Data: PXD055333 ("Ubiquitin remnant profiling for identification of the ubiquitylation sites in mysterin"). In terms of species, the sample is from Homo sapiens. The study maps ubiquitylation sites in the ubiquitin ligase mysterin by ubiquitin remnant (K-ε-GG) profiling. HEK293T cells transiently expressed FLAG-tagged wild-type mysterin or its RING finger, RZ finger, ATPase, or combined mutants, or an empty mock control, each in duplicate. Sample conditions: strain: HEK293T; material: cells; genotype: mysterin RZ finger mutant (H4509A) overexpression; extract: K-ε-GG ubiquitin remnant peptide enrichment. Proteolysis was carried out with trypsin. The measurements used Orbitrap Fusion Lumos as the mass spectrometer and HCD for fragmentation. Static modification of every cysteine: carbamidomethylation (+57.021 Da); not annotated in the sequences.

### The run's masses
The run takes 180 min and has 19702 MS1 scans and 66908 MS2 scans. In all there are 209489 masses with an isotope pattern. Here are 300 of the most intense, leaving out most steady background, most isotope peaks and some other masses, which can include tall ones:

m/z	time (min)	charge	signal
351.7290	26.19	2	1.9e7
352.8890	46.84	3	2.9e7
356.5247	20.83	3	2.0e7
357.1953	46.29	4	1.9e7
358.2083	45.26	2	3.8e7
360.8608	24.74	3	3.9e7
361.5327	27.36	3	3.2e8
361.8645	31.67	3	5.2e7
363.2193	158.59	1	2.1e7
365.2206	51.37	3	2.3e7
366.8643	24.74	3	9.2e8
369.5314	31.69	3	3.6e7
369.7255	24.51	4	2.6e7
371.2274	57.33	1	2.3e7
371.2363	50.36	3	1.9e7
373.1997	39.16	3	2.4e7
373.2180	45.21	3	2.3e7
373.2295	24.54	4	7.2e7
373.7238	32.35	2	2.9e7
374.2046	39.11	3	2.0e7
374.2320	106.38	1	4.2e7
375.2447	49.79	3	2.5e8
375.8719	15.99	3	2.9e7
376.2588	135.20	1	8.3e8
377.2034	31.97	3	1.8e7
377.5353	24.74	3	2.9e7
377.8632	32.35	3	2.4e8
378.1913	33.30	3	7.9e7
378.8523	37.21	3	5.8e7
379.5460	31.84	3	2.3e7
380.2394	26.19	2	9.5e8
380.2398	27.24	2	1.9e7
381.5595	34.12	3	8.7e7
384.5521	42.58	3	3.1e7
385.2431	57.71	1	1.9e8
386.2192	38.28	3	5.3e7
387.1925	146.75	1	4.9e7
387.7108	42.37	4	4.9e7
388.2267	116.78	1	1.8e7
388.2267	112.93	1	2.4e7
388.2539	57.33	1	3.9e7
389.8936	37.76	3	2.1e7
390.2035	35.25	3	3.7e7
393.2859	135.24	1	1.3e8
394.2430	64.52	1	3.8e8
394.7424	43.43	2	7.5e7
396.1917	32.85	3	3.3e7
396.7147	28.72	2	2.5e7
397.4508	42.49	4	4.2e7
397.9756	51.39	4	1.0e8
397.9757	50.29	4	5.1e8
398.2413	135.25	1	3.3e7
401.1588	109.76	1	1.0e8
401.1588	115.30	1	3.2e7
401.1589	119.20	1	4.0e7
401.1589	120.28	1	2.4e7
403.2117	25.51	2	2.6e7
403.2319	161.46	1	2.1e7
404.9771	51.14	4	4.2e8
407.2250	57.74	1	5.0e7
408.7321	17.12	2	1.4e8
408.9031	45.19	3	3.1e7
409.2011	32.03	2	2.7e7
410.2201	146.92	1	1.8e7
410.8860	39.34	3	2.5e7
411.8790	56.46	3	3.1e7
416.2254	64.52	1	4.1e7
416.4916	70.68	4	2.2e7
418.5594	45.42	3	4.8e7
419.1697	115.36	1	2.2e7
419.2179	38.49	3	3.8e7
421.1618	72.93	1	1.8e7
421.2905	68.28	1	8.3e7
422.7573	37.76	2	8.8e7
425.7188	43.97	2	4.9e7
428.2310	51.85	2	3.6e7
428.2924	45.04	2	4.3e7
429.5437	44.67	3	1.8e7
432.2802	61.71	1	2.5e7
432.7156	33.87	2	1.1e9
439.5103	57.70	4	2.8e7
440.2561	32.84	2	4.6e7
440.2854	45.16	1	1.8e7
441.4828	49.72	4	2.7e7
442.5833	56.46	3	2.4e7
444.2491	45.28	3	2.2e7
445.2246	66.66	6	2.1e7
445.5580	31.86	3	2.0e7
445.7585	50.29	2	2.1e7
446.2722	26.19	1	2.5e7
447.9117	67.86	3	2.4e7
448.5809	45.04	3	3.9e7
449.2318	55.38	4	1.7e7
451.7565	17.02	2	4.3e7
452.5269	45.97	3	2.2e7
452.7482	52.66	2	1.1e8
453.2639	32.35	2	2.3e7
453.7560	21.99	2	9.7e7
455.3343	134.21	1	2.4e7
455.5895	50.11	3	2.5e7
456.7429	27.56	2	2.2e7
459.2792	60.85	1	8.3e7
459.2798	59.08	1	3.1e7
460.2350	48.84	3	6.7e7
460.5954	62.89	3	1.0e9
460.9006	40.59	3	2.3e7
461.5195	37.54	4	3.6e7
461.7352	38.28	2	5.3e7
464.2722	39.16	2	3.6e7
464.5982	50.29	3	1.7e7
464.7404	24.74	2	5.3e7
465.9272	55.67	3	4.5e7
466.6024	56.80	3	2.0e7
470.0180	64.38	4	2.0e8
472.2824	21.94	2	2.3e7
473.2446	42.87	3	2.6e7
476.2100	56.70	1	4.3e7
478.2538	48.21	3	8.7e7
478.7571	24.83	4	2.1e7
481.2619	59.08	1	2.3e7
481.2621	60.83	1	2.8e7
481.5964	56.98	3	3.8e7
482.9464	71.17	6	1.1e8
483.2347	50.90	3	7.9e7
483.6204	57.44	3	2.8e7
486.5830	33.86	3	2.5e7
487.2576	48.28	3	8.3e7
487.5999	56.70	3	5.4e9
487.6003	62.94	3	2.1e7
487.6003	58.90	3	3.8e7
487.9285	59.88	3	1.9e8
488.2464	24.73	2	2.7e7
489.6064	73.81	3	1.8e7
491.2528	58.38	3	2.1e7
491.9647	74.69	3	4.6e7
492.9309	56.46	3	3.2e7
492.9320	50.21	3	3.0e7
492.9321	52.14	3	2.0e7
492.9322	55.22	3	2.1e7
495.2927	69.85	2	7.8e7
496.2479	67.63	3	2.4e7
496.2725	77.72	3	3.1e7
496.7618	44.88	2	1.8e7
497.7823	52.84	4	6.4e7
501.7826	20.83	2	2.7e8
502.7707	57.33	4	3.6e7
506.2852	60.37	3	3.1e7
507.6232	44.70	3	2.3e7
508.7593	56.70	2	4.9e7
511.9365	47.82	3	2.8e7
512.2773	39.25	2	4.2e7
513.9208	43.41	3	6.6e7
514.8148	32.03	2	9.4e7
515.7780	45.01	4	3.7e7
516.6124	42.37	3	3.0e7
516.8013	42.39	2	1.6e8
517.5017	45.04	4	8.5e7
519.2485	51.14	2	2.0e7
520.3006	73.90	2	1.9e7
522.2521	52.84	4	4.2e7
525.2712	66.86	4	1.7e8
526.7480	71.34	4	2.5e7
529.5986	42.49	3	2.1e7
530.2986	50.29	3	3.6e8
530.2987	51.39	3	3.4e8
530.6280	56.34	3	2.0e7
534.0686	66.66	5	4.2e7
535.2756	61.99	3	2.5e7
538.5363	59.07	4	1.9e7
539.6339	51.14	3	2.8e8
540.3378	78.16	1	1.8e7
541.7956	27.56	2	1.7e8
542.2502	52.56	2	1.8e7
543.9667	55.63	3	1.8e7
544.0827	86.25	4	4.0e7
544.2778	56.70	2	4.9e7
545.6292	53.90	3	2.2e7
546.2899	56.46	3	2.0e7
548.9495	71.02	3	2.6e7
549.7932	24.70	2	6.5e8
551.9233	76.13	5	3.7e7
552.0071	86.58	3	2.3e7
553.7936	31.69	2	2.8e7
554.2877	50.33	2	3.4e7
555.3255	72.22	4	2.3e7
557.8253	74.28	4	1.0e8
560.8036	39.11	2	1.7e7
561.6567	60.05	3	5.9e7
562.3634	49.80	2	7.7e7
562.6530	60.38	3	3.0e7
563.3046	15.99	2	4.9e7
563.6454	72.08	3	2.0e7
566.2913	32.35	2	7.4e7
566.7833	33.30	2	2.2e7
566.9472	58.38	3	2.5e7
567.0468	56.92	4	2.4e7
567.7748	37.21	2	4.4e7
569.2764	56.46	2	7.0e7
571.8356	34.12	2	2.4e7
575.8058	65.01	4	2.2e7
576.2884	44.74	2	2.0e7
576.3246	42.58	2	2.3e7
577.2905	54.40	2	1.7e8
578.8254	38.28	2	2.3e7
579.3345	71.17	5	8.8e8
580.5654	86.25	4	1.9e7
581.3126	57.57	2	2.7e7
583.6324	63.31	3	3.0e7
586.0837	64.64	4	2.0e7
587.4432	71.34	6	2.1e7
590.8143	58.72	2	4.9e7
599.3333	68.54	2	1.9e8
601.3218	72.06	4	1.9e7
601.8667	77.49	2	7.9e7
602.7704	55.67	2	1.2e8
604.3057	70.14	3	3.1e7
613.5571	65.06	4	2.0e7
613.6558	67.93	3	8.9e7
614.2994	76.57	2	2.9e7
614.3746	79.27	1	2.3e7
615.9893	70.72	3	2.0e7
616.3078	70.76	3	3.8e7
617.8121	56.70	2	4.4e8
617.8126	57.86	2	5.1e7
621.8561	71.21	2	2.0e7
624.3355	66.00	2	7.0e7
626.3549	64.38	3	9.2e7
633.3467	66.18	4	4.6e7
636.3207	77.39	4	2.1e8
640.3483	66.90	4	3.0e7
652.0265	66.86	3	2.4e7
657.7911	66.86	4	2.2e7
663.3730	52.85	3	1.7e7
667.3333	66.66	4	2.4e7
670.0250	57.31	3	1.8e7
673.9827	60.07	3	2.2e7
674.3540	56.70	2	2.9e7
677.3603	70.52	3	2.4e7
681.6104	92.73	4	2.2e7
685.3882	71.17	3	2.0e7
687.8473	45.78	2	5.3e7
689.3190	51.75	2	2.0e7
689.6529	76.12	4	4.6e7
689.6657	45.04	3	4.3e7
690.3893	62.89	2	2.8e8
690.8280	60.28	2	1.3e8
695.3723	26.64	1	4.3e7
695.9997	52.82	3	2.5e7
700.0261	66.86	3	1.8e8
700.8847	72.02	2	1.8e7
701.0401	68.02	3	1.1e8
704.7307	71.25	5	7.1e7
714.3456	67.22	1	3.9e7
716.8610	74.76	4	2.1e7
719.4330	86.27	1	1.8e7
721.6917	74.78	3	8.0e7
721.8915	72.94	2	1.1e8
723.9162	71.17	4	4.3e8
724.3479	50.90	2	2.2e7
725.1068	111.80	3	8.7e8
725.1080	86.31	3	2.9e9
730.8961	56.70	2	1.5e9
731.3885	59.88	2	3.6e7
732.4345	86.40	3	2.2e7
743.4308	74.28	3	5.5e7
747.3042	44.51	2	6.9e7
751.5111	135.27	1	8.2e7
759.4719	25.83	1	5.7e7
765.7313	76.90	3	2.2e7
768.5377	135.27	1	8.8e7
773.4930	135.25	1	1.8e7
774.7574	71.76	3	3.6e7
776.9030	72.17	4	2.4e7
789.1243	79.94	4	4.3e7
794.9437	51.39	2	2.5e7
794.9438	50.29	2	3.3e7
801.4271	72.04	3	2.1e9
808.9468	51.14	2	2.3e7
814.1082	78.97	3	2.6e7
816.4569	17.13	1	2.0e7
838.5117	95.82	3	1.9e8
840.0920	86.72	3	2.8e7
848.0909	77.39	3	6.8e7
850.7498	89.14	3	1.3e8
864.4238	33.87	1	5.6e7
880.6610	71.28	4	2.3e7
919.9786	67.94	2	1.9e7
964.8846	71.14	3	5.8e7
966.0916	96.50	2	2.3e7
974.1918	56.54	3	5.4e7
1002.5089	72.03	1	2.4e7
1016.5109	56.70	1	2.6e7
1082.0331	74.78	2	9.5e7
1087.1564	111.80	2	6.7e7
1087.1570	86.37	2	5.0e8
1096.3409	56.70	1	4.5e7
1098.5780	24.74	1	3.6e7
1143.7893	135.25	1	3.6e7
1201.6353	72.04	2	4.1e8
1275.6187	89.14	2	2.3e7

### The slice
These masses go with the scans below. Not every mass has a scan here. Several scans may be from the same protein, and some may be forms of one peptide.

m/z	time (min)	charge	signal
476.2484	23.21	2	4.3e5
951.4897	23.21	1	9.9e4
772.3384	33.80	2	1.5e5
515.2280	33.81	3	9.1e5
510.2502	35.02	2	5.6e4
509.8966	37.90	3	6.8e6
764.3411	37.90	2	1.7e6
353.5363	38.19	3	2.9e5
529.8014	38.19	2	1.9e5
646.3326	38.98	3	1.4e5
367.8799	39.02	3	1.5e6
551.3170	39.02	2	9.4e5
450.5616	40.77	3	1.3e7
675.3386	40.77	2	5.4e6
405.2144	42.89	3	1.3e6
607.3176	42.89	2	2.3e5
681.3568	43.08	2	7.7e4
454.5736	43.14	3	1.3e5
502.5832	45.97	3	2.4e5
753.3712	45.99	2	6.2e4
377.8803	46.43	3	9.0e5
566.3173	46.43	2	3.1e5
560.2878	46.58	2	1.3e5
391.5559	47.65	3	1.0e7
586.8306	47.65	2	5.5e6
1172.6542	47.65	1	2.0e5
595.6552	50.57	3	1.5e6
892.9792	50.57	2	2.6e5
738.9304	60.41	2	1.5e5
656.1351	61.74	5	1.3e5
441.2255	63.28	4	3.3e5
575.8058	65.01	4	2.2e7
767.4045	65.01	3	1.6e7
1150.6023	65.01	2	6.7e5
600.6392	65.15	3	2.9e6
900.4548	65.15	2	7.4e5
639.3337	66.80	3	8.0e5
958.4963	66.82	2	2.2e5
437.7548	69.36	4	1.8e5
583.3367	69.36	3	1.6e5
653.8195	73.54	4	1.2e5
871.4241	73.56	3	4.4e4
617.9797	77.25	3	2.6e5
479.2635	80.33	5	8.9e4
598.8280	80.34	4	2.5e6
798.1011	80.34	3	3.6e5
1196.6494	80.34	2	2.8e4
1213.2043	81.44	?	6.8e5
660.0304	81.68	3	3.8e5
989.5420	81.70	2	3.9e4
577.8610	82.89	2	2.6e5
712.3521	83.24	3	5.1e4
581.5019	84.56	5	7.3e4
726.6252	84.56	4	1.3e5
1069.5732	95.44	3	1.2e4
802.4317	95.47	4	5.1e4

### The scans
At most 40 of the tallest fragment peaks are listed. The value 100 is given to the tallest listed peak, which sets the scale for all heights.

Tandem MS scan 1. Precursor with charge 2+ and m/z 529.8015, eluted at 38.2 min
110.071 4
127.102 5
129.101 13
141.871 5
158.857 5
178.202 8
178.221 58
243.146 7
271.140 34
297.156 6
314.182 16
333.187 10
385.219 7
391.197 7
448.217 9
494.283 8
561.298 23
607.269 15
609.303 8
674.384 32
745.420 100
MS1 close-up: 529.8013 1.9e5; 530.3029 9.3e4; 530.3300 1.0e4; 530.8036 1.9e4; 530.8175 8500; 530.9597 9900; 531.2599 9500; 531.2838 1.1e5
Call: AK[+114.0429]AILDASR (0.99)
Source protein: Nucleolar protein 56 (NOP56, O00567)
Annotated peaks: y3+ (333.19); y4+ (448.22); y5+ (561.30); y6+ (674.38); y7+ (745.42); y8++ (494.28); b2+ (314.18); b3+ (385.22); b2-NH3+ (297.16)

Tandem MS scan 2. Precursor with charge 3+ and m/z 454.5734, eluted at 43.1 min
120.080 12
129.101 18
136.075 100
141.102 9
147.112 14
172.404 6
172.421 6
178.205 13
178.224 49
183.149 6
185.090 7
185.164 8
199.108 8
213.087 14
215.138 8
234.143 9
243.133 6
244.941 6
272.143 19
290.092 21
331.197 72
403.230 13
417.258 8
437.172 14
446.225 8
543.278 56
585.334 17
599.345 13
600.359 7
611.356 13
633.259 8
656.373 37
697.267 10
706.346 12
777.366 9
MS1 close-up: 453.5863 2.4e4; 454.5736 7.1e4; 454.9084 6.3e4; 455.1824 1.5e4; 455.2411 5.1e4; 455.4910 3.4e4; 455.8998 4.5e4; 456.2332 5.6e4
Call: K[+114.0429]LASAAYPDPSK (0.99)
Source protein: Tyrosine--tRNA ligase, cytoplasmic (YARS1, P54577)
Annotated peaks: y1+ (147.11); y2+ (234.14); y3+ (331.20); y4+ (446.23); y5+ (543.28); y5++ (272.14); y6+ (706.35); y7+ (777.37); b5+ (585.33); b6+ (656.37); y1-H2O+ (129.10); int PS (185.09); int PD (213.09); imm Y (136.08)

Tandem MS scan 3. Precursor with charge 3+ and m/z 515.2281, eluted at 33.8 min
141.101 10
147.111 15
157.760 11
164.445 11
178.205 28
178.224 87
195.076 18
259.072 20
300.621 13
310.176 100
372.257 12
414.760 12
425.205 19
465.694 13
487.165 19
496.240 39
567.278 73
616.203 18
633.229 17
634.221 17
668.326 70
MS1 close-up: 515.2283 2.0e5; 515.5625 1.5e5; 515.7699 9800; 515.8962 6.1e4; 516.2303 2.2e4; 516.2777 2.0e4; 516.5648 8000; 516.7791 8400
Call: QM[+15.9949]NDEK[+114.0429]TAADYK (0.99)
Source protein: Ubiquitin-like protein NEDD8 (NEDD8, Q15843)
Annotated peaks: y1+ (147.11); y2+ (310.18); y3+ (425.21); y4+ (496.24); y5+ (567.28); y6+ (668.33); b2-NH3+ (259.07); b4-H2O+ (487.17); b5-H2O+ (616.20)

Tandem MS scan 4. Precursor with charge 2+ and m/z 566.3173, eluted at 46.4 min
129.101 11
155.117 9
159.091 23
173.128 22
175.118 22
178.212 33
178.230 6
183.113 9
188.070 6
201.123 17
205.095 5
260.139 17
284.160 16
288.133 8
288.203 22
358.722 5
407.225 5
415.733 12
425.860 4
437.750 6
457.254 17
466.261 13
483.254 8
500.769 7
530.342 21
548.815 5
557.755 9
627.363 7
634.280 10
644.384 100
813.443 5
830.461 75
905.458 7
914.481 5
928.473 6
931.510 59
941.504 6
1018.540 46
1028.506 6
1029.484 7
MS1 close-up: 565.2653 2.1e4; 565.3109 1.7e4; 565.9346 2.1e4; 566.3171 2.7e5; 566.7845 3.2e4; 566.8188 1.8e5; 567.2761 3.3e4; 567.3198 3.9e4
Call: LSTWNK[+114.0429]LR (0.99)
Source protein: E3 ubiquitin-protein ligase RNF213 (RNF213, Q63HN8)
Annotated peaks: y1+ (175.12); y2+ (288.20); y3+ (530.34); y4+ (644.38); y5+ (830.46); y5++ (415.73); y6+ (931.51); y6++ (466.26); y7+ (1018.54); b2+ (201.12); y4-NH3+ (627.36); y5-NH3+ (813.44); y5-NH3++ (407.23); y6-NH3+ (914.48); y6-H2O++ (457.25); y7-H2O++ (500.77); b2-H2O+ (183.11); b3-H2O+ (284.16); a2+ (173.13); int TW-CO (260.14); int TW (288.13); imm W (159.09)

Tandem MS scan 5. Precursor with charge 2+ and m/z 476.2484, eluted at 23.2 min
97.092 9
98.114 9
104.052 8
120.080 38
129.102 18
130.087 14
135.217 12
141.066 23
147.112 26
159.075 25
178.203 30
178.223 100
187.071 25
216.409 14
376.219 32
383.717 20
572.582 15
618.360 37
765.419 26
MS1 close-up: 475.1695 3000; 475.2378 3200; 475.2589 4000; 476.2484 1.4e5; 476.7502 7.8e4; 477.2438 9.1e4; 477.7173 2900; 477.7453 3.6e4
Call: ADFK[+114.0429]TQK (0.99)
Source protein: Importin subunit alpha-1 (KPNA2, P52292)
Annotated peaks: y1+ (147.11); y3+ (376.22); y4+ (618.36); y5+ (765.42); b2+ (187.07); y1-H2O+ (129.10); y1-NH3+ (130.09); a2+ (159.08); imm F (120.08)

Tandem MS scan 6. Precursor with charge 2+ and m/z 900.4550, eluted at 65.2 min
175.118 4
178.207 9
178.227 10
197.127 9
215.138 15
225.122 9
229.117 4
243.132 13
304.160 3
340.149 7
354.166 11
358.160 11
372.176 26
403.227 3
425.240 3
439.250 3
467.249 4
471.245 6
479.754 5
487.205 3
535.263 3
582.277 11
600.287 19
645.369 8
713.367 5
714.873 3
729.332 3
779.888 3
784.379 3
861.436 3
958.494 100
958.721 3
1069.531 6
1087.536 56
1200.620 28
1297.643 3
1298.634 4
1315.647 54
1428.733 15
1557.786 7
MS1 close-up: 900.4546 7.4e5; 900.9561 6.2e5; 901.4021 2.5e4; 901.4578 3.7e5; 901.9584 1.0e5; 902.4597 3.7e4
Call: EIEIDIEPTDK[+114.0429]VER (0.99)
Source protein: Ubiquitin-like protein NEDD8 (NEDD8, Q15843)
Annotated peaks: y1+ (175.12); y2+ (304.16); y3+ (403.23); y4+ (645.37); y6+ (861.44); y7+ (958.49); y7++ (479.75); y8+ (1087.54); y9+ (1200.62); y10+ (1315.65); y11+ (1428.73); y11++ (714.87); y12+ (1557.79); b2+ (243.13); b3+ (372.18); b5+ (600.29); b6+ (713.37); y7-NH3++ (471.25); y8-H2O+ (1069.53); y8-H2O++ (535.26); y10-H2O+ (1297.64); y10-NH3+ (1298.63); b2-H2O+ (225.12); b3-H2O+ (354.17); b4-H2O+ (467.25); b5-H2O+ (582.28); a2+ (215.14); int ID (229.12); int EID-H2O (340.15); int EID (358.16); int PTDK[+114.0429]VE (784.38)

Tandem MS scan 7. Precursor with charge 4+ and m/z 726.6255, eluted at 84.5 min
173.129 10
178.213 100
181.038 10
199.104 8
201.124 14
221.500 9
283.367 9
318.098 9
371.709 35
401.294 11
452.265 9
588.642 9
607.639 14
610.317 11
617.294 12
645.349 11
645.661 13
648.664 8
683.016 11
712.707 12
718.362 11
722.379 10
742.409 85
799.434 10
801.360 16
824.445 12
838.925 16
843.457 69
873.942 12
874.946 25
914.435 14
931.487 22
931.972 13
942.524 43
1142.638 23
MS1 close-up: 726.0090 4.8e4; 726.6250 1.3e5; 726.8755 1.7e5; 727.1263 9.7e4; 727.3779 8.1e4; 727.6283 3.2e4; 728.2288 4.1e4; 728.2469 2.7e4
Call: K[+114.0429]QDEWIKFDDDKVSIVTPEDILR (0.90)
Source protein: Ubiquitin carboxyl-terminal hydrolase 14 (USP14, P54578)
Annotated peaks: y3+ (401.29); y5+ (645.35); y6+ (742.41); y6++ (371.71); y7+ (843.46); y8+ (942.52); y10+ (1142.64); y16++ (931.49); b5+ (801.36); b6+ (914.44); precursor-NH3++++ (722.38); int SI-CO (173.13); int SI (201.12)

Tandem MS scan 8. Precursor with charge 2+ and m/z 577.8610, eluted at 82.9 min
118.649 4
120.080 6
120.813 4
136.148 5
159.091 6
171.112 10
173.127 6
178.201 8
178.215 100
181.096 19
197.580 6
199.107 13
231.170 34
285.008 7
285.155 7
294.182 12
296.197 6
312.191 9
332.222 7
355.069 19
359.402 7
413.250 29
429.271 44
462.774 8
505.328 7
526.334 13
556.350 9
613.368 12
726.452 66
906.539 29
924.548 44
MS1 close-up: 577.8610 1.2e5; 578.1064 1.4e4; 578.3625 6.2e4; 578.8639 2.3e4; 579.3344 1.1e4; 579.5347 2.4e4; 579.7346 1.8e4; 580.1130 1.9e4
Call: LSLK[+114.0429]GIPTLV (0.99)
Source protein: E3 ubiquitin-protein ligase RNF213 (RNF213, Q63HN8)
Annotated peaks: y2+ (231.17); y3+ (332.22); y4+ (429.27); b4+ (556.35); b5+ (613.37); b6+ (726.45); b8+ (924.55); b8++ (462.77); b3-H2O+ (296.20); b8-H2O+ (906.54); a2+ (173.13); int GI (171.11); int PT-H2O (181.10); int PT (199.11); int IPT-H2O (294.18); int IPT (312.19); int LK[+114.0429]G (413.25); int LK[+114.0429]GI (526.33)

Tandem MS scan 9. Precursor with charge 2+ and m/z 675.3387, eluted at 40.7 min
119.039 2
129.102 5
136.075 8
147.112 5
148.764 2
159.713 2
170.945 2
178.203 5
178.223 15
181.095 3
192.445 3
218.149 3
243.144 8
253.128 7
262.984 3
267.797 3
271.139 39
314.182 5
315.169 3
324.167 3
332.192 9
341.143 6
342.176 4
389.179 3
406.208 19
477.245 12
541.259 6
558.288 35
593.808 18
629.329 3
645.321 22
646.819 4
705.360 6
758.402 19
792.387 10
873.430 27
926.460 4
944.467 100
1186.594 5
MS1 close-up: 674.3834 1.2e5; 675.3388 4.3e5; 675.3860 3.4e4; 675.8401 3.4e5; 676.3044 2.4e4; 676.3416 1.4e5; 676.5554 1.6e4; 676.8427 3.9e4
Call: YK[+114.0429]ADLSPENAK (0.99)
Source protein: E3 ubiquitin-protein ligase RNF213 (RNF213, Q63HN8)
Annotated peaks: y1+ (147.11); y2+ (218.15); y3+ (332.19); y5+ (558.29); y6+ (645.32); y7+ (758.40); y8+ (873.43); y9+ (944.47); y10+ (1186.59); y10++ (593.81); b2+ (406.21); b3+ (477.25); b5+ (705.36); b6+ (792.39); y1-H2O+ (129.10); y3-H2O+ (314.18); y3-NH3+ (315.17); y5-NH3+ (541.26); y9-H2O+ (926.46); b2-NH3+ (389.18); int PEN (341.14); imm Y (136.08)

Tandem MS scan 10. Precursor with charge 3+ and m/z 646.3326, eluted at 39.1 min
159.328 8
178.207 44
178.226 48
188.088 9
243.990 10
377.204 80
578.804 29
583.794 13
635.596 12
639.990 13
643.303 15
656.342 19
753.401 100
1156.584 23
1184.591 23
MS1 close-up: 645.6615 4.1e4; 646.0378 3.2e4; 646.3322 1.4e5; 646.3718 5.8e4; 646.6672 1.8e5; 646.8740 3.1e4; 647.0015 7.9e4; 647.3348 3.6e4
Call: ERVEEK[+114.0429]EGIPPQQQR (0.60)
Source protein: Ubiquitin-like protein NEDD8 (NEDD8, Q15843), if the peptide is right
Annotated peaks: y5+ (656.34); y6+ (753.40); y6++ (377.20); b5+ (643.30); b9+ (1184.59); b9-H2O++ (583.79)

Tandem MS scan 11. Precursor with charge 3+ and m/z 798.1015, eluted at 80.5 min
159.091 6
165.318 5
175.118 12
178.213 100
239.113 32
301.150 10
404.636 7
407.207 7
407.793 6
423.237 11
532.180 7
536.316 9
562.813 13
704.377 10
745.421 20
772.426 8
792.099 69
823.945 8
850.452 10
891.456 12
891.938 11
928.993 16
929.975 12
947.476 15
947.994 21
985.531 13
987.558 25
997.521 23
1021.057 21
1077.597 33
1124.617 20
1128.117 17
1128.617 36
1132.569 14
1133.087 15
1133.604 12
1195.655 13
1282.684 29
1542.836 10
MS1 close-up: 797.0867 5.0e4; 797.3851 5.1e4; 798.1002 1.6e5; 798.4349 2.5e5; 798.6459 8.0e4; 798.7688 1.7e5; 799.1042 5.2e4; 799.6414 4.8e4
Call: HTIALWQFLSAHK[+114.0429]SEQLLR (0.99)
Source protein: E3 ubiquitin-protein ligase RNF213 (RNF213, Q63HN8)
Annotated peaks: y1+ (175.12); y6+ (745.42); y7+ (987.56); y8+ (1124.62); y8++ (562.81); y9+ (1195.66); y10+ (1282.68); y12+ (1542.84); y14++ (928.99); y15++ (985.53); y16++ (1021.06); y17++ (1077.60); y18++ (1128.12); b2+ (239.11); b4+ (423.24); b5+ (536.32); b7+ (850.45); b8+ (997.52); precursor-H2O+++ (792.10); imm W (159.09); y18++ 13C (1128.62)

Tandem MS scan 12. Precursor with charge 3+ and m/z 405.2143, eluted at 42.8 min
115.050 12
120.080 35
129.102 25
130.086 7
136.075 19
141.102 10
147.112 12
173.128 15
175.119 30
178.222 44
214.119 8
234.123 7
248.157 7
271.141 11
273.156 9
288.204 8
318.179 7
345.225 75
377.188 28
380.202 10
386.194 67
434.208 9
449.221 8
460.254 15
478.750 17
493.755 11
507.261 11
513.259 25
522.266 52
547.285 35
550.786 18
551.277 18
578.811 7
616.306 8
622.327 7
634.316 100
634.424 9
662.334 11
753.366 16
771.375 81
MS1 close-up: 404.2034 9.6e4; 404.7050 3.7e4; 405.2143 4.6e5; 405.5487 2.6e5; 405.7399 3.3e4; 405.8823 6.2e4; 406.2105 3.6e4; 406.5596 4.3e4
Call: LSK[+114.0429]HSSDGLR (0.99)
Source protein: E3 ubiquitin-protein ligase RNF213 (RNF213, Q63HN8)
Annotated peaks: y1+ (175.12); y2+ (288.20); y3+ (345.23); y4+ (460.25); y5+ (547.29); y6+ (634.32); y7+ (771.38); y7++ (386.19); y8++ (507.26); y6-H2O+ (616.31); y7-H2O+ (753.37); y7-H2O++ (377.19); a2+ (173.13); int K[+114.0429]H (380.20)

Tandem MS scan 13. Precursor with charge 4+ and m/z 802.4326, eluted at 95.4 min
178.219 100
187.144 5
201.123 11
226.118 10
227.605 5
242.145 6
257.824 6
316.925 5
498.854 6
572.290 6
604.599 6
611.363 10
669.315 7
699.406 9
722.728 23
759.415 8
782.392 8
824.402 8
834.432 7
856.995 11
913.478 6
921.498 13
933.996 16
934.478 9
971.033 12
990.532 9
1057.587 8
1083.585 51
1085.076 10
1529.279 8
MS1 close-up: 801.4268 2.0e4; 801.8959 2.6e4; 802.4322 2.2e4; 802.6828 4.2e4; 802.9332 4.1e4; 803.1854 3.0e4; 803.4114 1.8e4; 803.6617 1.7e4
Call: EVEEISLLQPQVEESVLNLGK[+114.0429]FHSIVR (0.90)
Source protein: Nucleolar protein 56 (NOP56, O00567)
Annotated peaks: y5+ (611.36); y8+ (1057.59); y11++ (699.41); y15++ (921.50); y16++ (971.03); y18++ (1083.59); y18+++ (722.73); b6-H2O+ (669.32); b7-H2O+ (782.39); a2+ (201.12)

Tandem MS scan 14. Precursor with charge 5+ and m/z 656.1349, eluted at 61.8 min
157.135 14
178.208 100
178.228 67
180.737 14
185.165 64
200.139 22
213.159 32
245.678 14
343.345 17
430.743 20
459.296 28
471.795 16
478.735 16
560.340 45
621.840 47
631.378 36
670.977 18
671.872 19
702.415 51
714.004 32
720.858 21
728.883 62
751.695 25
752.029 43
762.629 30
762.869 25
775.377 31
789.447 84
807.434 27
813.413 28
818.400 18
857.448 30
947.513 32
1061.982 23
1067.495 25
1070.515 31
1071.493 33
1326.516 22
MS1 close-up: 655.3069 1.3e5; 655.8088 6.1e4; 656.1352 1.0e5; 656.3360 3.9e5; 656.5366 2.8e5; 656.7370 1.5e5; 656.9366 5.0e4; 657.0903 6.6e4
Call: VLQQK[+114.0429]LEAIEDDSVKETDSSSASAATPSKK (0.80); else VLQQKLEAIEDDSVK[+114.0429]ETDSSSASAATPSKK (0.10)
The site of the modification is ambiguous.
Source protein: Ubiquitin carboxyl-terminal hydrolase 14 (USP14, P54578)
Annotated peaks (best match): y4+ (459.30); y5+ (560.34); y6+ (631.38); y7+ (702.42); y8+ (789.45); y9++ (430.74); y10+ (947.51); y20+++ (670.98); y21++ (1070.52); y21+++ (714.00); y22+++ (751.70); y23+++ (775.38); y24+++ (818.40); b2+ (213.16); y21-NH3++ (1061.98); a2+ (185.17); y22+++ 13C (752.03)

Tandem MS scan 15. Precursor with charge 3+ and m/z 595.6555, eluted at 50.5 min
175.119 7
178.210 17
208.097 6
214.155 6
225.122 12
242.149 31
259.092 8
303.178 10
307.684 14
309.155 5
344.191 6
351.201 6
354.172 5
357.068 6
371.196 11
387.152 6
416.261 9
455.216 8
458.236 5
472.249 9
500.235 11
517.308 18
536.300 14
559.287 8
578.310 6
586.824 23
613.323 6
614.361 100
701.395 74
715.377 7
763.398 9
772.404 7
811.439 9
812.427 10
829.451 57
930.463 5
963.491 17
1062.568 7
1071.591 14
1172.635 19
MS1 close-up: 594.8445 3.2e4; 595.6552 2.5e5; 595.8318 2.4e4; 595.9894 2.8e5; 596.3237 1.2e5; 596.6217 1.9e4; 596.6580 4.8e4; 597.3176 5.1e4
Call: LQEEITK[+114.0429]QSPTLQR (0.99)
Source protein: Ubiquitin carboxyl-terminal hydrolase 14 (USP14, P54578)
Annotated peaks: y1+ (175.12); y2+ (303.18); y3+ (416.26); y4+ (517.31); y5+ (614.36); y5++ (307.68); y6+ (701.40); y6++ (351.20); y7+ (829.45); y8+ (1071.59); y8++ (536.30); y9+ (1172.64); y9++ (586.82); y12++ (772.40); b2+ (242.15); b3+ (371.20); b4+ (500.24); b5+ (613.32); y7-H2O+ (811.44); y7-NH3+ (812.43); y9-NH3++ (578.31); y12-H2O++ (763.40); b2-NH3+ (225.12); a2+ (214.16); int EE (259.09); int TK[+114.0429] (344.19); int QEE (387.15); int K[+114.0429]QS (458.24); int TK[+114.0429]Q (472.25); int TK[+114.0429]QS (559.29)

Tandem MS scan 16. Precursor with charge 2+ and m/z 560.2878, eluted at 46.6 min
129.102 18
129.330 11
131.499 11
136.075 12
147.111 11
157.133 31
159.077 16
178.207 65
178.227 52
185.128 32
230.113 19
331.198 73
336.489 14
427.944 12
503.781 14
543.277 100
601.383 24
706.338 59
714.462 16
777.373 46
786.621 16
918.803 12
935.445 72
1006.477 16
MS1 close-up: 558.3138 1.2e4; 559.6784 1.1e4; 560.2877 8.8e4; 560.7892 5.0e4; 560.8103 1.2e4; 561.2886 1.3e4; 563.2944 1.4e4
Compared with scan 2, this peptide measures about 242.14 Da lighter. Recurring here: that scan's y1+, y3+, y5+, y6+ and y7+.
Call: LASAAYPDPSK (0.99)
Source protein: Tyrosine--tRNA ligase, cytoplasmic (YARS1, P54577)
Annotated peaks: y1+ (147.11); y3+ (331.20); y5+ (543.28); y6+ (706.34); y7+ (777.37); y9+ (935.45); y10+ (1006.48); b2+ (185.13); y1-H2O+ (129.10); a2+ (157.13); int AS (159.08); int ASA (230.11); imm Y (136.08)

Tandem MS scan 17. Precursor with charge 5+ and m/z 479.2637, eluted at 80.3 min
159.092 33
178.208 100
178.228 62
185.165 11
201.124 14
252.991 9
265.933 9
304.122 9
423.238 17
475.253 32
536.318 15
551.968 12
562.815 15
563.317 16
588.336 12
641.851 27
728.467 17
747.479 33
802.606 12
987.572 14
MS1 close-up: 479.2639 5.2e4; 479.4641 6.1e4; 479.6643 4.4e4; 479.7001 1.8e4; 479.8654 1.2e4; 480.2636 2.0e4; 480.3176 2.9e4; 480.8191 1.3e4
Same neutral mass as scan 11, at another charge and at about the same time. The peaks in common include that scan's b4+, b5+, y7+ and y8++.
Call: HTIALWQFLSAHK[+114.0429]SEQLLR (0.90)
Source protein: E3 ubiquitin-protein ligase RNF213 (RNF213, Q63HN8)
Annotated peaks: y7+ (987.57); y8++ (562.82); y10++ (641.85); b4+ (423.24); b5+ (536.32); imm W (159.09); y8++ 13C (563.32)

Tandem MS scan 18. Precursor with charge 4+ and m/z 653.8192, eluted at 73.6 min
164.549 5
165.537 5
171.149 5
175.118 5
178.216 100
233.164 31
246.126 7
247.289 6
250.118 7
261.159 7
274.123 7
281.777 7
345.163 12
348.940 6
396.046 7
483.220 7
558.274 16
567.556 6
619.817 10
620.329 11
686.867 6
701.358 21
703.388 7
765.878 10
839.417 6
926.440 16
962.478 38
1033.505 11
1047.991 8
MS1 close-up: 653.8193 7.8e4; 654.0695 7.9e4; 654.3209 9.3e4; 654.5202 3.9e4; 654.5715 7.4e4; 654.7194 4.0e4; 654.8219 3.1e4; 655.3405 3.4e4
Call: FIEEK[+114.0429]SSFEYGQVNHALAAAMR (0.90)
Source protein: Gamma-tubulin complex component 2 (TUBGCP2, Q9BSJ2)
Annotated peaks: y1+ (175.12); y7+ (703.39); y12++ (619.82); y13++ (701.36); y14++ (765.88); y15++ (839.42); y17++ (926.44); b2+ (261.16); a2+ (233.16); int AAM (274.12)

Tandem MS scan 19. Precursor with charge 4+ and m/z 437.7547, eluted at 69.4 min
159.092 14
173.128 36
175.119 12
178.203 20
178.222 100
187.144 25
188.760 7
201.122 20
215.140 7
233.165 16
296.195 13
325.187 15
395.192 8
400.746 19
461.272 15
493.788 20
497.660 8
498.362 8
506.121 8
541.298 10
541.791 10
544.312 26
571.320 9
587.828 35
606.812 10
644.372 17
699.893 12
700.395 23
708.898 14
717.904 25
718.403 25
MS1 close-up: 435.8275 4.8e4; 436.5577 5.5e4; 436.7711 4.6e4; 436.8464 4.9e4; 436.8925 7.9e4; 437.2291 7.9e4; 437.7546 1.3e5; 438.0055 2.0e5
Call: ITVFLSTWNK[+114.0429]LRR (0.99)
Source protein: E3 ubiquitin-protein ligase RNF213 (RNF213, Q63HN8)
Annotated peaks: y1+ (175.12); y5++ (400.75); y6++ (493.79); y7++ (544.31); y8++ (587.83); y9++ (644.37); y10++ (717.90); b2+ (215.14); b4+ (461.27); y10-H2O++ (708.90); b3-H2O+ (296.20); b11-H2O++ (700.40); a2+ (187.14); int TV-CO (173.13); int TV (201.12); imm W (159.09); y10++ 13C (718.40)

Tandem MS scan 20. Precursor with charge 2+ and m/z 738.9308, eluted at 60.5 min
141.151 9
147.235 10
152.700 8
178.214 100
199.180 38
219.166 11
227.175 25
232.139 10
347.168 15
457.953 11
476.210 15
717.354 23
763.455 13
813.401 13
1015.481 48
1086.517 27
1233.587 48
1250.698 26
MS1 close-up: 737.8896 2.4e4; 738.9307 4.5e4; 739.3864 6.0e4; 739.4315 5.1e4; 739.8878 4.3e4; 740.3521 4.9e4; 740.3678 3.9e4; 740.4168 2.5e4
Call: ILSTGK[+114.0429]YLNVVR (0.60)
Source protein: Gamma-tubulin complex component 2 (TUBGCP2, Q9BSJ2), if the peptide is right
Annotated peaks: y6+ (763.46); y10+ (1250.70); b2+ (227.18); a2+ (199.18)

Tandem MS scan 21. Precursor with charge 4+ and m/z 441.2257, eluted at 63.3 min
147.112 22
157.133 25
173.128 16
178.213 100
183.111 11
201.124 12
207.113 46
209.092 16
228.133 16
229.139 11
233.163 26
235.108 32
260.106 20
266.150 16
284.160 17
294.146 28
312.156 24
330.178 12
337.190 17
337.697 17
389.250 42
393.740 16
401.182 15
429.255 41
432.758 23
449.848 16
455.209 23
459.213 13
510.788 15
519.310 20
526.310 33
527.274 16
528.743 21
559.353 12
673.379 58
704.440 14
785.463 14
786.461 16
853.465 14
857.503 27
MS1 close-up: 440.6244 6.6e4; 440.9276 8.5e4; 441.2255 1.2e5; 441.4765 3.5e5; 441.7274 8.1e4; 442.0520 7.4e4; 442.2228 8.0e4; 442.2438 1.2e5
Call: ESLEPDAYALFHK[+114.0429]K (0.90); else ESLEPDAYALFHKK[+114.0429] (0.10)
The site of the modification is ambiguous.
Source protein: E3 ubiquitin-protein ligase RNF31 (RNF31, Q96EP0)
Annotated peaks (best match): y1+ (147.11); y2+ (389.25); y3+ (526.31); y4+ (673.38); y4++ (337.19); y5+ (786.46); y5++ (393.74); y6+ (857.50); y6++ (429.26); y7++ (510.79); b4+ (459.21); b3-H2O+ (312.16); int FHK[+114.0429] (527.27)

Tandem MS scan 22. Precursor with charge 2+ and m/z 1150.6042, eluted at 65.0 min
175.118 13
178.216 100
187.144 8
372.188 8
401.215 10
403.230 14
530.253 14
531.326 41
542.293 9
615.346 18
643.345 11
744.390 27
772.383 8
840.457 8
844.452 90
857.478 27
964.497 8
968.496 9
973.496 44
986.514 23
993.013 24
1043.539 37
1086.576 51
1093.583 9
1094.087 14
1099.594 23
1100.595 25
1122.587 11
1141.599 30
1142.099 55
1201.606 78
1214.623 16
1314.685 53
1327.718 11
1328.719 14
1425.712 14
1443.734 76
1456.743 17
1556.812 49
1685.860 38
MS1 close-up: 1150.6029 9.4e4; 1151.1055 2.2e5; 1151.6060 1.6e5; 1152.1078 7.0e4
Call: TLTGK[+114.0429]EIEIDIEPTDKVER (0.99)
Source protein: Ubiquitin-like protein NEDD8 (NEDD8, Q15843)
Annotated peaks: y1+ (175.12); y3+ (403.23); y4+ (531.33); y7+ (844.45); y8+ (973.50); y9+ (1086.58); y10+ (1201.61); y11+ (1314.69); y12+ (1443.73); y13+ (1556.81); y14+ (1685.86); y15++ (964.50); y16++ (993.01); y17++ (1043.54); b5+ (615.35); b6+ (744.39); b7+ (857.48); b8+ (986.51); b9+ (1099.59); b10+ (1214.62); b11+ (1327.72); b12+ (1456.74); y12-H2O+ (1425.71); b7-NH3+ (840.46); b8-H2O+ (968.50); a2+ (187.14); precursor-H2O++ (1141.60); precursor-NH3++ (1142.10); int K[+114.0429]E (372.19); int TGK[+114.0429] (401.22); int TGK[+114.0429]E (530.25); int GK[+114.0429]EI (542.29); b9+ 13C (1100.60); b11+ 13C (1328.72)

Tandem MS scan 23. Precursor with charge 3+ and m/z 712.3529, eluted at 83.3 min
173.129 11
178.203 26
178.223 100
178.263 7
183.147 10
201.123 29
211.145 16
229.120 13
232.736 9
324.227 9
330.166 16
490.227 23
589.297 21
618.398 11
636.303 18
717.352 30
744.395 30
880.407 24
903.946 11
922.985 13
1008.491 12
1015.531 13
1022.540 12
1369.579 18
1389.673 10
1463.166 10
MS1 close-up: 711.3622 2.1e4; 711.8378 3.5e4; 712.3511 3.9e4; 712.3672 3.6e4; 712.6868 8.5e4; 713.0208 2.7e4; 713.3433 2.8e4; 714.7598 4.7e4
Call: DLTPLILSNCQYQVEEGR (0.90)
Source protein: E3 ubiquitin-protein ligase RNF213 (RNF213, Q63HN8)
Annotated peaks: y4+ (490.23); y5+ (589.30); y6+ (717.35); y7+ (880.41); y8+ (1008.49); y11+ (1369.58); b2+ (229.12); b3+ (330.17); a2+ (201.12); int PLI (324.23)

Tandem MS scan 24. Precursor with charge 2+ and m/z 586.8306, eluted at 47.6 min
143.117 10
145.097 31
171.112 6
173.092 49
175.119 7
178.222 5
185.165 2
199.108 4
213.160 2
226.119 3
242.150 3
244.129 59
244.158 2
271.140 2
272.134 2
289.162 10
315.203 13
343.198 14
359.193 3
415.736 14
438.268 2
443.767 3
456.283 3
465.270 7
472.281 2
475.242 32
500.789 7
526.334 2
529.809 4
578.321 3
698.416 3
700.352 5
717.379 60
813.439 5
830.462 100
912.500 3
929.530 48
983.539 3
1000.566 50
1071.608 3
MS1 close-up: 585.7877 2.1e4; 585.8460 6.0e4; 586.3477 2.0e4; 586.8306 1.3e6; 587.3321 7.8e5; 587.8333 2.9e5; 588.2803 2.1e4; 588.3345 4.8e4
Call: TAAVLK[+114.0429]WNR (0.99)
Source protein: E3 ubiquitin-protein ligase RNF213 (RNF213, Q63HN8)
Annotated peaks: y1+ (175.12); y2+ (289.16); y3+ (475.24); y4+ (717.38); y4++ (359.19); y5+ (830.46); y5++ (415.74); y6+ (929.53); y6++ (465.27); y7+ (1000.57); y7++ (500.79); y8+ (1071.61); b2+ (173.09); b3+ (244.13); b4+ (343.20); b5+ (456.28); b6+ (698.42); y2-NH3+ (272.13); y4-NH3+ (700.35); y5-NH3+ (813.44); y6-NH3+ (912.50); y7-NH3+ (983.54); b3-H2O+ (226.12); b5-H2O+ (438.27); a2+ (145.10); a4+ (315.20); precursor-NH3++ (578.32); int AV-CO (143.12); int AV (171.11); int VL-CO (185.17); int VL (213.16); int AAV (242.15); int AVLK[+114.0429] (526.33)

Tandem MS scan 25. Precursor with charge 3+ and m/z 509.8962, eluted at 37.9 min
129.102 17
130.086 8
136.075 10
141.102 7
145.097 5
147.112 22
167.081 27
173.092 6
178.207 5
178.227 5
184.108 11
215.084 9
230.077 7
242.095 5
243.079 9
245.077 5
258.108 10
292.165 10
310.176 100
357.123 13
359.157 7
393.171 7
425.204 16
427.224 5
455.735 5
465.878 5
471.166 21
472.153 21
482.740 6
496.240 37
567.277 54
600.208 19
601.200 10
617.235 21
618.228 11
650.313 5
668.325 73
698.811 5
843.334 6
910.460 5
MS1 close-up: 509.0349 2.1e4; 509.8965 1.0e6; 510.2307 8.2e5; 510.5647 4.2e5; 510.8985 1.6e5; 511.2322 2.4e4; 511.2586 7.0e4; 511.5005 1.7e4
Relative to scan 3, this peptide measures about 16.00 Da lighter. The peaks in common include scan 3's y1+, y2+, y3+, y4+, y5+ and y6+.
Call: QMNDEK[+114.0429]TAADYK (0.99)
Source protein: Ubiquitin-like protein NEDD8 (NEDD8, Q15843)
Annotated peaks: y1+ (147.11); y2+ (310.18); y3+ (425.20); y4+ (496.24); y5+ (567.28); y6+ (668.33); y7+ (910.46); y7++ (455.74); y1-H2O+ (129.10); y1-NH3+ (130.09); y2-H2O+ (292.17); y6-H2O+ (650.31); b2-H2O+ (242.10); b2-NH3+ (243.08); b3-NH3+ (357.12); b4-H2O+ (471.17); b4-NH3+ (472.15); b5-H2O+ (600.21); b6-NH3+ (843.33); int TA-CO (145.10); int TA (173.09); int ND (230.08); int DE (245.08); int AAD (258.11); int TAAD (359.16); imm Y (136.08)

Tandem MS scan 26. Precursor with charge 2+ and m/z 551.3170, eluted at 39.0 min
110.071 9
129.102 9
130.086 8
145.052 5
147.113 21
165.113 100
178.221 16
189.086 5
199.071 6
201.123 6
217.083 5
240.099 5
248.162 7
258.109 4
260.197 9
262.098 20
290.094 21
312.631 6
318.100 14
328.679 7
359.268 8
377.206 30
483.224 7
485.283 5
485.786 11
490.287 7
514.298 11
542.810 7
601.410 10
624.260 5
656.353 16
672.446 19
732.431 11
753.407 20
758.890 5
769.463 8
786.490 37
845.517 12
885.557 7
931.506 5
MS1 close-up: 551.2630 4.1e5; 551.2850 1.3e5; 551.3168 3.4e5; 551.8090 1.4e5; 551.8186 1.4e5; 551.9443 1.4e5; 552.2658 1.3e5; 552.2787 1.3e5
Call: ESVNAK[+114.0429]VLK (0.99)
Source protein: Ubiquitin carboxyl-terminal hydrolase 14 (USP14, P54578)
Annotated peaks: y1+ (147.11); y2+ (260.20); y3+ (359.27); y4+ (601.41); y5+ (672.45); y6+ (786.49); y7+ (885.56); b2+ (217.08); y1-H2O+ (129.10); y1-NH3+ (130.09); y6-NH3+ (769.46); b2-H2O+ (199.07); b5-H2O+ (483.22); a2+ (189.09); precursor-NH3++ (542.81)

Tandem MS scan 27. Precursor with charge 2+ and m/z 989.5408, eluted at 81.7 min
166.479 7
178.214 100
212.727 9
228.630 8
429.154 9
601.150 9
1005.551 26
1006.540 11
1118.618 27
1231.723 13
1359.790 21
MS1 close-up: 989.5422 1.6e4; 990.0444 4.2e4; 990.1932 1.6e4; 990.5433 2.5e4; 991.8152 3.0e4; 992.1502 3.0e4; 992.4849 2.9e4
Call: YPASTVQILGAEK[+114.0429]ALFR (0.90)
Source protein: Nucleolar protein 56 (NOP56, O00567)
Annotated peaks: y8+ (1005.55); y9+ (1118.62); y10+ (1231.72); y11+ (1359.79)

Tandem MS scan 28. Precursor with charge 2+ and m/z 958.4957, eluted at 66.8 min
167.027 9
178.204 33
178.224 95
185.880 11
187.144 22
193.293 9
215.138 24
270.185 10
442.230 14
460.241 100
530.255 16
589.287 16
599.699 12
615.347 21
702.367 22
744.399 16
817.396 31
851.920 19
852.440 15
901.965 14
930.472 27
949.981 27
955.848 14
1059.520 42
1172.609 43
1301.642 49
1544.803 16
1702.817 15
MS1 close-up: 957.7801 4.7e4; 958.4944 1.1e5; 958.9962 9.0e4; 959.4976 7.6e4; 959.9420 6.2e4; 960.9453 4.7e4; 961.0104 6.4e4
Against scan 22, this peptide measures about 384.22 Da lighter. Recurring here: that scan's b5+ and b6+. Moved by the same mass: scan 22's y7+ to 460.24 (y4+ here), y8+ to 589.29 (y5+ here), y9+ to 702.37 (y6+ here), y10+ to 817.40 (y7+ here), y11+ to 930.47 (y8+ here).
Call: TLTGK[+114.0429]EIEIDIEPTDK (0.99)
Source protein: Ubiquitin-like protein NEDD8 (NEDD8, Q15843)
Annotated peaks: y4+ (460.24); y5+ (589.29); y6+ (702.37); y7+ (817.40); y8+ (930.47); y9+ (1059.52); y9++ (530.26); y10+ (1172.61); y11+ (1301.64); b2+ (215.14); b5+ (615.35); b6+ (744.40); y4-H2O+ (442.23); a2+ (187.14); precursor-NH3++ (949.98)

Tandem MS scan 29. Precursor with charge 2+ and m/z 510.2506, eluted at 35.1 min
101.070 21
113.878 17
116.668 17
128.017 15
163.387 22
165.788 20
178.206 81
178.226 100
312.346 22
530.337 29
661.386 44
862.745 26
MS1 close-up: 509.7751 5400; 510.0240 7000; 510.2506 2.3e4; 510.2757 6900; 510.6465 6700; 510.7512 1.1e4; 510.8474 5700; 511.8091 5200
Call: DDQMLK[+114.0429]R (0.70)
Source protein: Importin subunit alpha-1 (KPNA2, P52292), if the peptide is right
Annotated peaks: y3+ (530.34); y4+ (661.39); imm Q (101.07)

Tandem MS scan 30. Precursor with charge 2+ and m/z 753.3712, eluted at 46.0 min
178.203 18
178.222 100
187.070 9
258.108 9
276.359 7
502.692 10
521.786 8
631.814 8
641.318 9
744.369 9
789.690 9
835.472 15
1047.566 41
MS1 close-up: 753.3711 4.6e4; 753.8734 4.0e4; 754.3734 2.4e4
Call: GEASNPDFGK[+114.0429]TIR (0.90)
Source protein: Solute carrier organic anion transporter family member 4A1 (SLCO4A1, Q96BD0)
Annotated peaks: y6+ (835.47); y8+ (1047.57); b2+ (187.07); b3+ (258.11); precursor-H2O++ (744.37)

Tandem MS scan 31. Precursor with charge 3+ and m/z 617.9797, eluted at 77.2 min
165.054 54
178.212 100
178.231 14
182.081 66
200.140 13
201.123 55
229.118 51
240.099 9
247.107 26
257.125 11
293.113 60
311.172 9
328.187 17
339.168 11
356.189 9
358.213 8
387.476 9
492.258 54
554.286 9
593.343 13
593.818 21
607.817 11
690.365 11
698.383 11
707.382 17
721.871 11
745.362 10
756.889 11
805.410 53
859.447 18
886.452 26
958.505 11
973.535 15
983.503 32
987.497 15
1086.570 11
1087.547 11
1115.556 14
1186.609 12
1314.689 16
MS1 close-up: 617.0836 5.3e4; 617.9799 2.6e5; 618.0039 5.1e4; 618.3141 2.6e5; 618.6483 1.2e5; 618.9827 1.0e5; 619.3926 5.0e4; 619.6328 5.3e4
Call: DLVK[+114.0429]QFQNVQQVEY (0.99)
Source protein: E3 ubiquitin-protein ligase RNF213 (RNF213, Q63HN8)
Annotated peaks: y1+ (182.08); b2+ (229.12); b3+ (328.19); b5+ (698.38); b8+ (1087.55); b9+ (1186.61); b9++ (593.82); b10+ (1314.69); b11++ (721.87); y2-H2O+ (293.11); a2+ (201.12); int VQQ (356.19)

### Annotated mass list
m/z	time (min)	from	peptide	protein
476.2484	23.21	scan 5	ADFK[+114.0429]TQK	KPNA2
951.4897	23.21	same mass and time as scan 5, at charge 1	ADFK[+114.0429]TQK	KPNA2
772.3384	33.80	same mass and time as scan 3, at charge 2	QM[+15.9949]NDEK[+114.0429]TAADYK	NEDD8
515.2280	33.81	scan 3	QM[+15.9949]NDEK[+114.0429]TAADYK	NEDD8
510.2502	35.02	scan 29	DDQMLK[+114.0429]R (uncertain)	KPNA2, if the peptide is right
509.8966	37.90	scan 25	QMNDEK[+114.0429]TAADYK	NEDD8
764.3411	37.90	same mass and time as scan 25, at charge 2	QMNDEK[+114.0429]TAADYK	NEDD8
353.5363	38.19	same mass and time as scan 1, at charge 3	AK[+114.0429]AILDASR	NOP56
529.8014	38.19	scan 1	AK[+114.0429]AILDASR	NOP56
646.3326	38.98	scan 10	ERVEEK[+114.0429]EGIPPQQQR (uncertain)	NEDD8, if the peptide is right
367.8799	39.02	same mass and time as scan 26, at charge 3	ESVNAK[+114.0429]VLK	USP14
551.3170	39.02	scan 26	ESVNAK[+114.0429]VLK	USP14
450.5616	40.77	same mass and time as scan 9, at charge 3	YK[+114.0429]ADLSPENAK	RNF213
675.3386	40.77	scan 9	YK[+114.0429]ADLSPENAK	RNF213
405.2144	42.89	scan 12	LSK[+114.0429]HSSDGLR	RNF213
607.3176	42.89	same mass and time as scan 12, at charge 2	LSK[+114.0429]HSSDGLR	RNF213
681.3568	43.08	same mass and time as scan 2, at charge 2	K[+114.0429]LASAAYPDPSK	YARS1
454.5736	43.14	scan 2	K[+114.0429]LASAAYPDPSK	YARS1
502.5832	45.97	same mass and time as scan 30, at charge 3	GEASNPDFGK[+114.0429]TIR	SLCO4A1
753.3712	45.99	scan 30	GEASNPDFGK[+114.0429]TIR	SLCO4A1
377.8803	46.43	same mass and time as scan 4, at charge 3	LSTWNK[+114.0429]LR	RNF213
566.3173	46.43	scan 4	LSTWNK[+114.0429]LR	RNF213
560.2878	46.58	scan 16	LASAAYPDPSK	YARS1
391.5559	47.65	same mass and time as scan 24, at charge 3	TAAVLK[+114.0429]WNR	RNF213
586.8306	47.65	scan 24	TAAVLK[+114.0429]WNR	RNF213
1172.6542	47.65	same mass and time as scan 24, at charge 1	TAAVLK[+114.0429]WNR	RNF213
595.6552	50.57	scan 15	LQEEITK[+114.0429]QSPTLQR	USP14
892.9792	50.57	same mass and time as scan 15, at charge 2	LQEEITK[+114.0429]QSPTLQR	USP14
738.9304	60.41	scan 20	ILSTGK[+114.0429]YLNVVR (uncertain)	TUBGCP2, if the peptide is right
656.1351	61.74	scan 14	VLQQK[+114.0429]LEAIEDDSVKETDSSSASAATPSKK (site uncertain)	USP14
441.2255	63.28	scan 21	ESLEPDAYALFHK[+114.0429]K (site uncertain)	RNF31
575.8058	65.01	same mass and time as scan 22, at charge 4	TLTGK[+114.0429]EIEIDIEPTDKVER	NEDD8
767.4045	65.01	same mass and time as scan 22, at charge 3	TLTGK[+114.0429]EIEIDIEPTDKVER	NEDD8
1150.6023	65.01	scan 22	TLTGK[+114.0429]EIEIDIEPTDKVER	NEDD8
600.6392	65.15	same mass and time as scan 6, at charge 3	EIEIDIEPTDK[+114.0429]VER	NEDD8
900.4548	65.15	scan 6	EIEIDIEPTDK[+114.0429]VER	NEDD8
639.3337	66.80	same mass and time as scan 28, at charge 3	TLTGK[+114.0429]EIEIDIEPTDK	NEDD8
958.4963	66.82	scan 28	TLTGK[+114.0429]EIEIDIEPTDK	NEDD8
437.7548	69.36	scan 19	ITVFLSTWNK[+114.0429]LRR	RNF213
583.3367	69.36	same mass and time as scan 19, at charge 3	ITVFLSTWNK[+114.0429]LRR	RNF213
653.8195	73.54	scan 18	FIEEK[+114.0429]SSFEYGQVNHALAAAMR	TUBGCP2
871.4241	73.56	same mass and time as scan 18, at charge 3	FIEEK[+114.0429]SSFEYGQVNHALAAAMR	TUBGCP2
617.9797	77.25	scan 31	DLVK[+114.0429]QFQNVQQVEY	RNF213
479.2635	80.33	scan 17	HTIALWQFLSAHK[+114.0429]SEQLLR	RNF213
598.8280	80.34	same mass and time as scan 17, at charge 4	HTIALWQFLSAHK[+114.0429]SEQLLR	RNF213
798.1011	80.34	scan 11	HTIALWQFLSAHK[+114.0429]SEQLLR	RNF213
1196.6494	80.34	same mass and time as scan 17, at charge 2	HTIALWQFLSAHK[+114.0429]SEQLLR	RNF213
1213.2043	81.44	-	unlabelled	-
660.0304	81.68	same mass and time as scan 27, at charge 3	YPASTVQILGAEK[+114.0429]ALFR	NOP56
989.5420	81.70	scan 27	YPASTVQILGAEK[+114.0429]ALFR	NOP56
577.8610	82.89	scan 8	LSLK[+114.0429]GIPTLV	RNF213
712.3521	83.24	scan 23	DLTPLILSNCQYQVEEGR	RNF213
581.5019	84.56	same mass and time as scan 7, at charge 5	K[+114.0429]QDEWIKFDDDKVSIVTPEDILR	USP14
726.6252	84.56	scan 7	K[+114.0429]QDEWIKFDDDKVSIVTPEDILR	USP14
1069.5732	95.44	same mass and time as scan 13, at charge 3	EVEEISLLQPQVEESVLNLGK[+114.0429]FHSIVR	NOP56
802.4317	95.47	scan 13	EVEEISLLQPQVEESVLNLGK[+114.0429]FHSIVR	NOP56

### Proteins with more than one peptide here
- Scans 1, 13 and 27: 3 peptides of Nucleolar protein 56 (NOP56, O00567). These scans cover residues 21-47, 241-249 and 321-337 of its 594 residues.
- Scans 2 and 16: 2 peptides of Tyrosine--tRNA ligase, cytoplasmic (YARS1, P54577). These scans cover residues 335-346 of its 528 residues.
- Scans 3, 6, 22, 25 and 28: 4 peptides of Ubiquitin-like protein NEDD8 (NEDD8, Q15843). These scans cover residues 7-25 and 49-60 of its 81 residues. Scan 10 may belong here too.
- Scans 4, 8, 9, 11, 12, 17, 19, 23, 24 and 31: 9 peptides of E3 ubiquitin-protein ligase RNF213 (RNF213, Q63HN8). These scans cover residues 4793-4806, 4813-4822, 4829-4841, 4928-4945, 4971-4980, 5074-5092, 5105-5115 and 5196-5204 of its 5207 residues.
- Scans 7, 14, 15 and 26: 4 peptides of Ubiquitin carboxyl-terminal hydrolase 14 (USP14, P54578). These scans cover residues 210-239, 294-307, 337-345 and 443-465 of its 494 residues.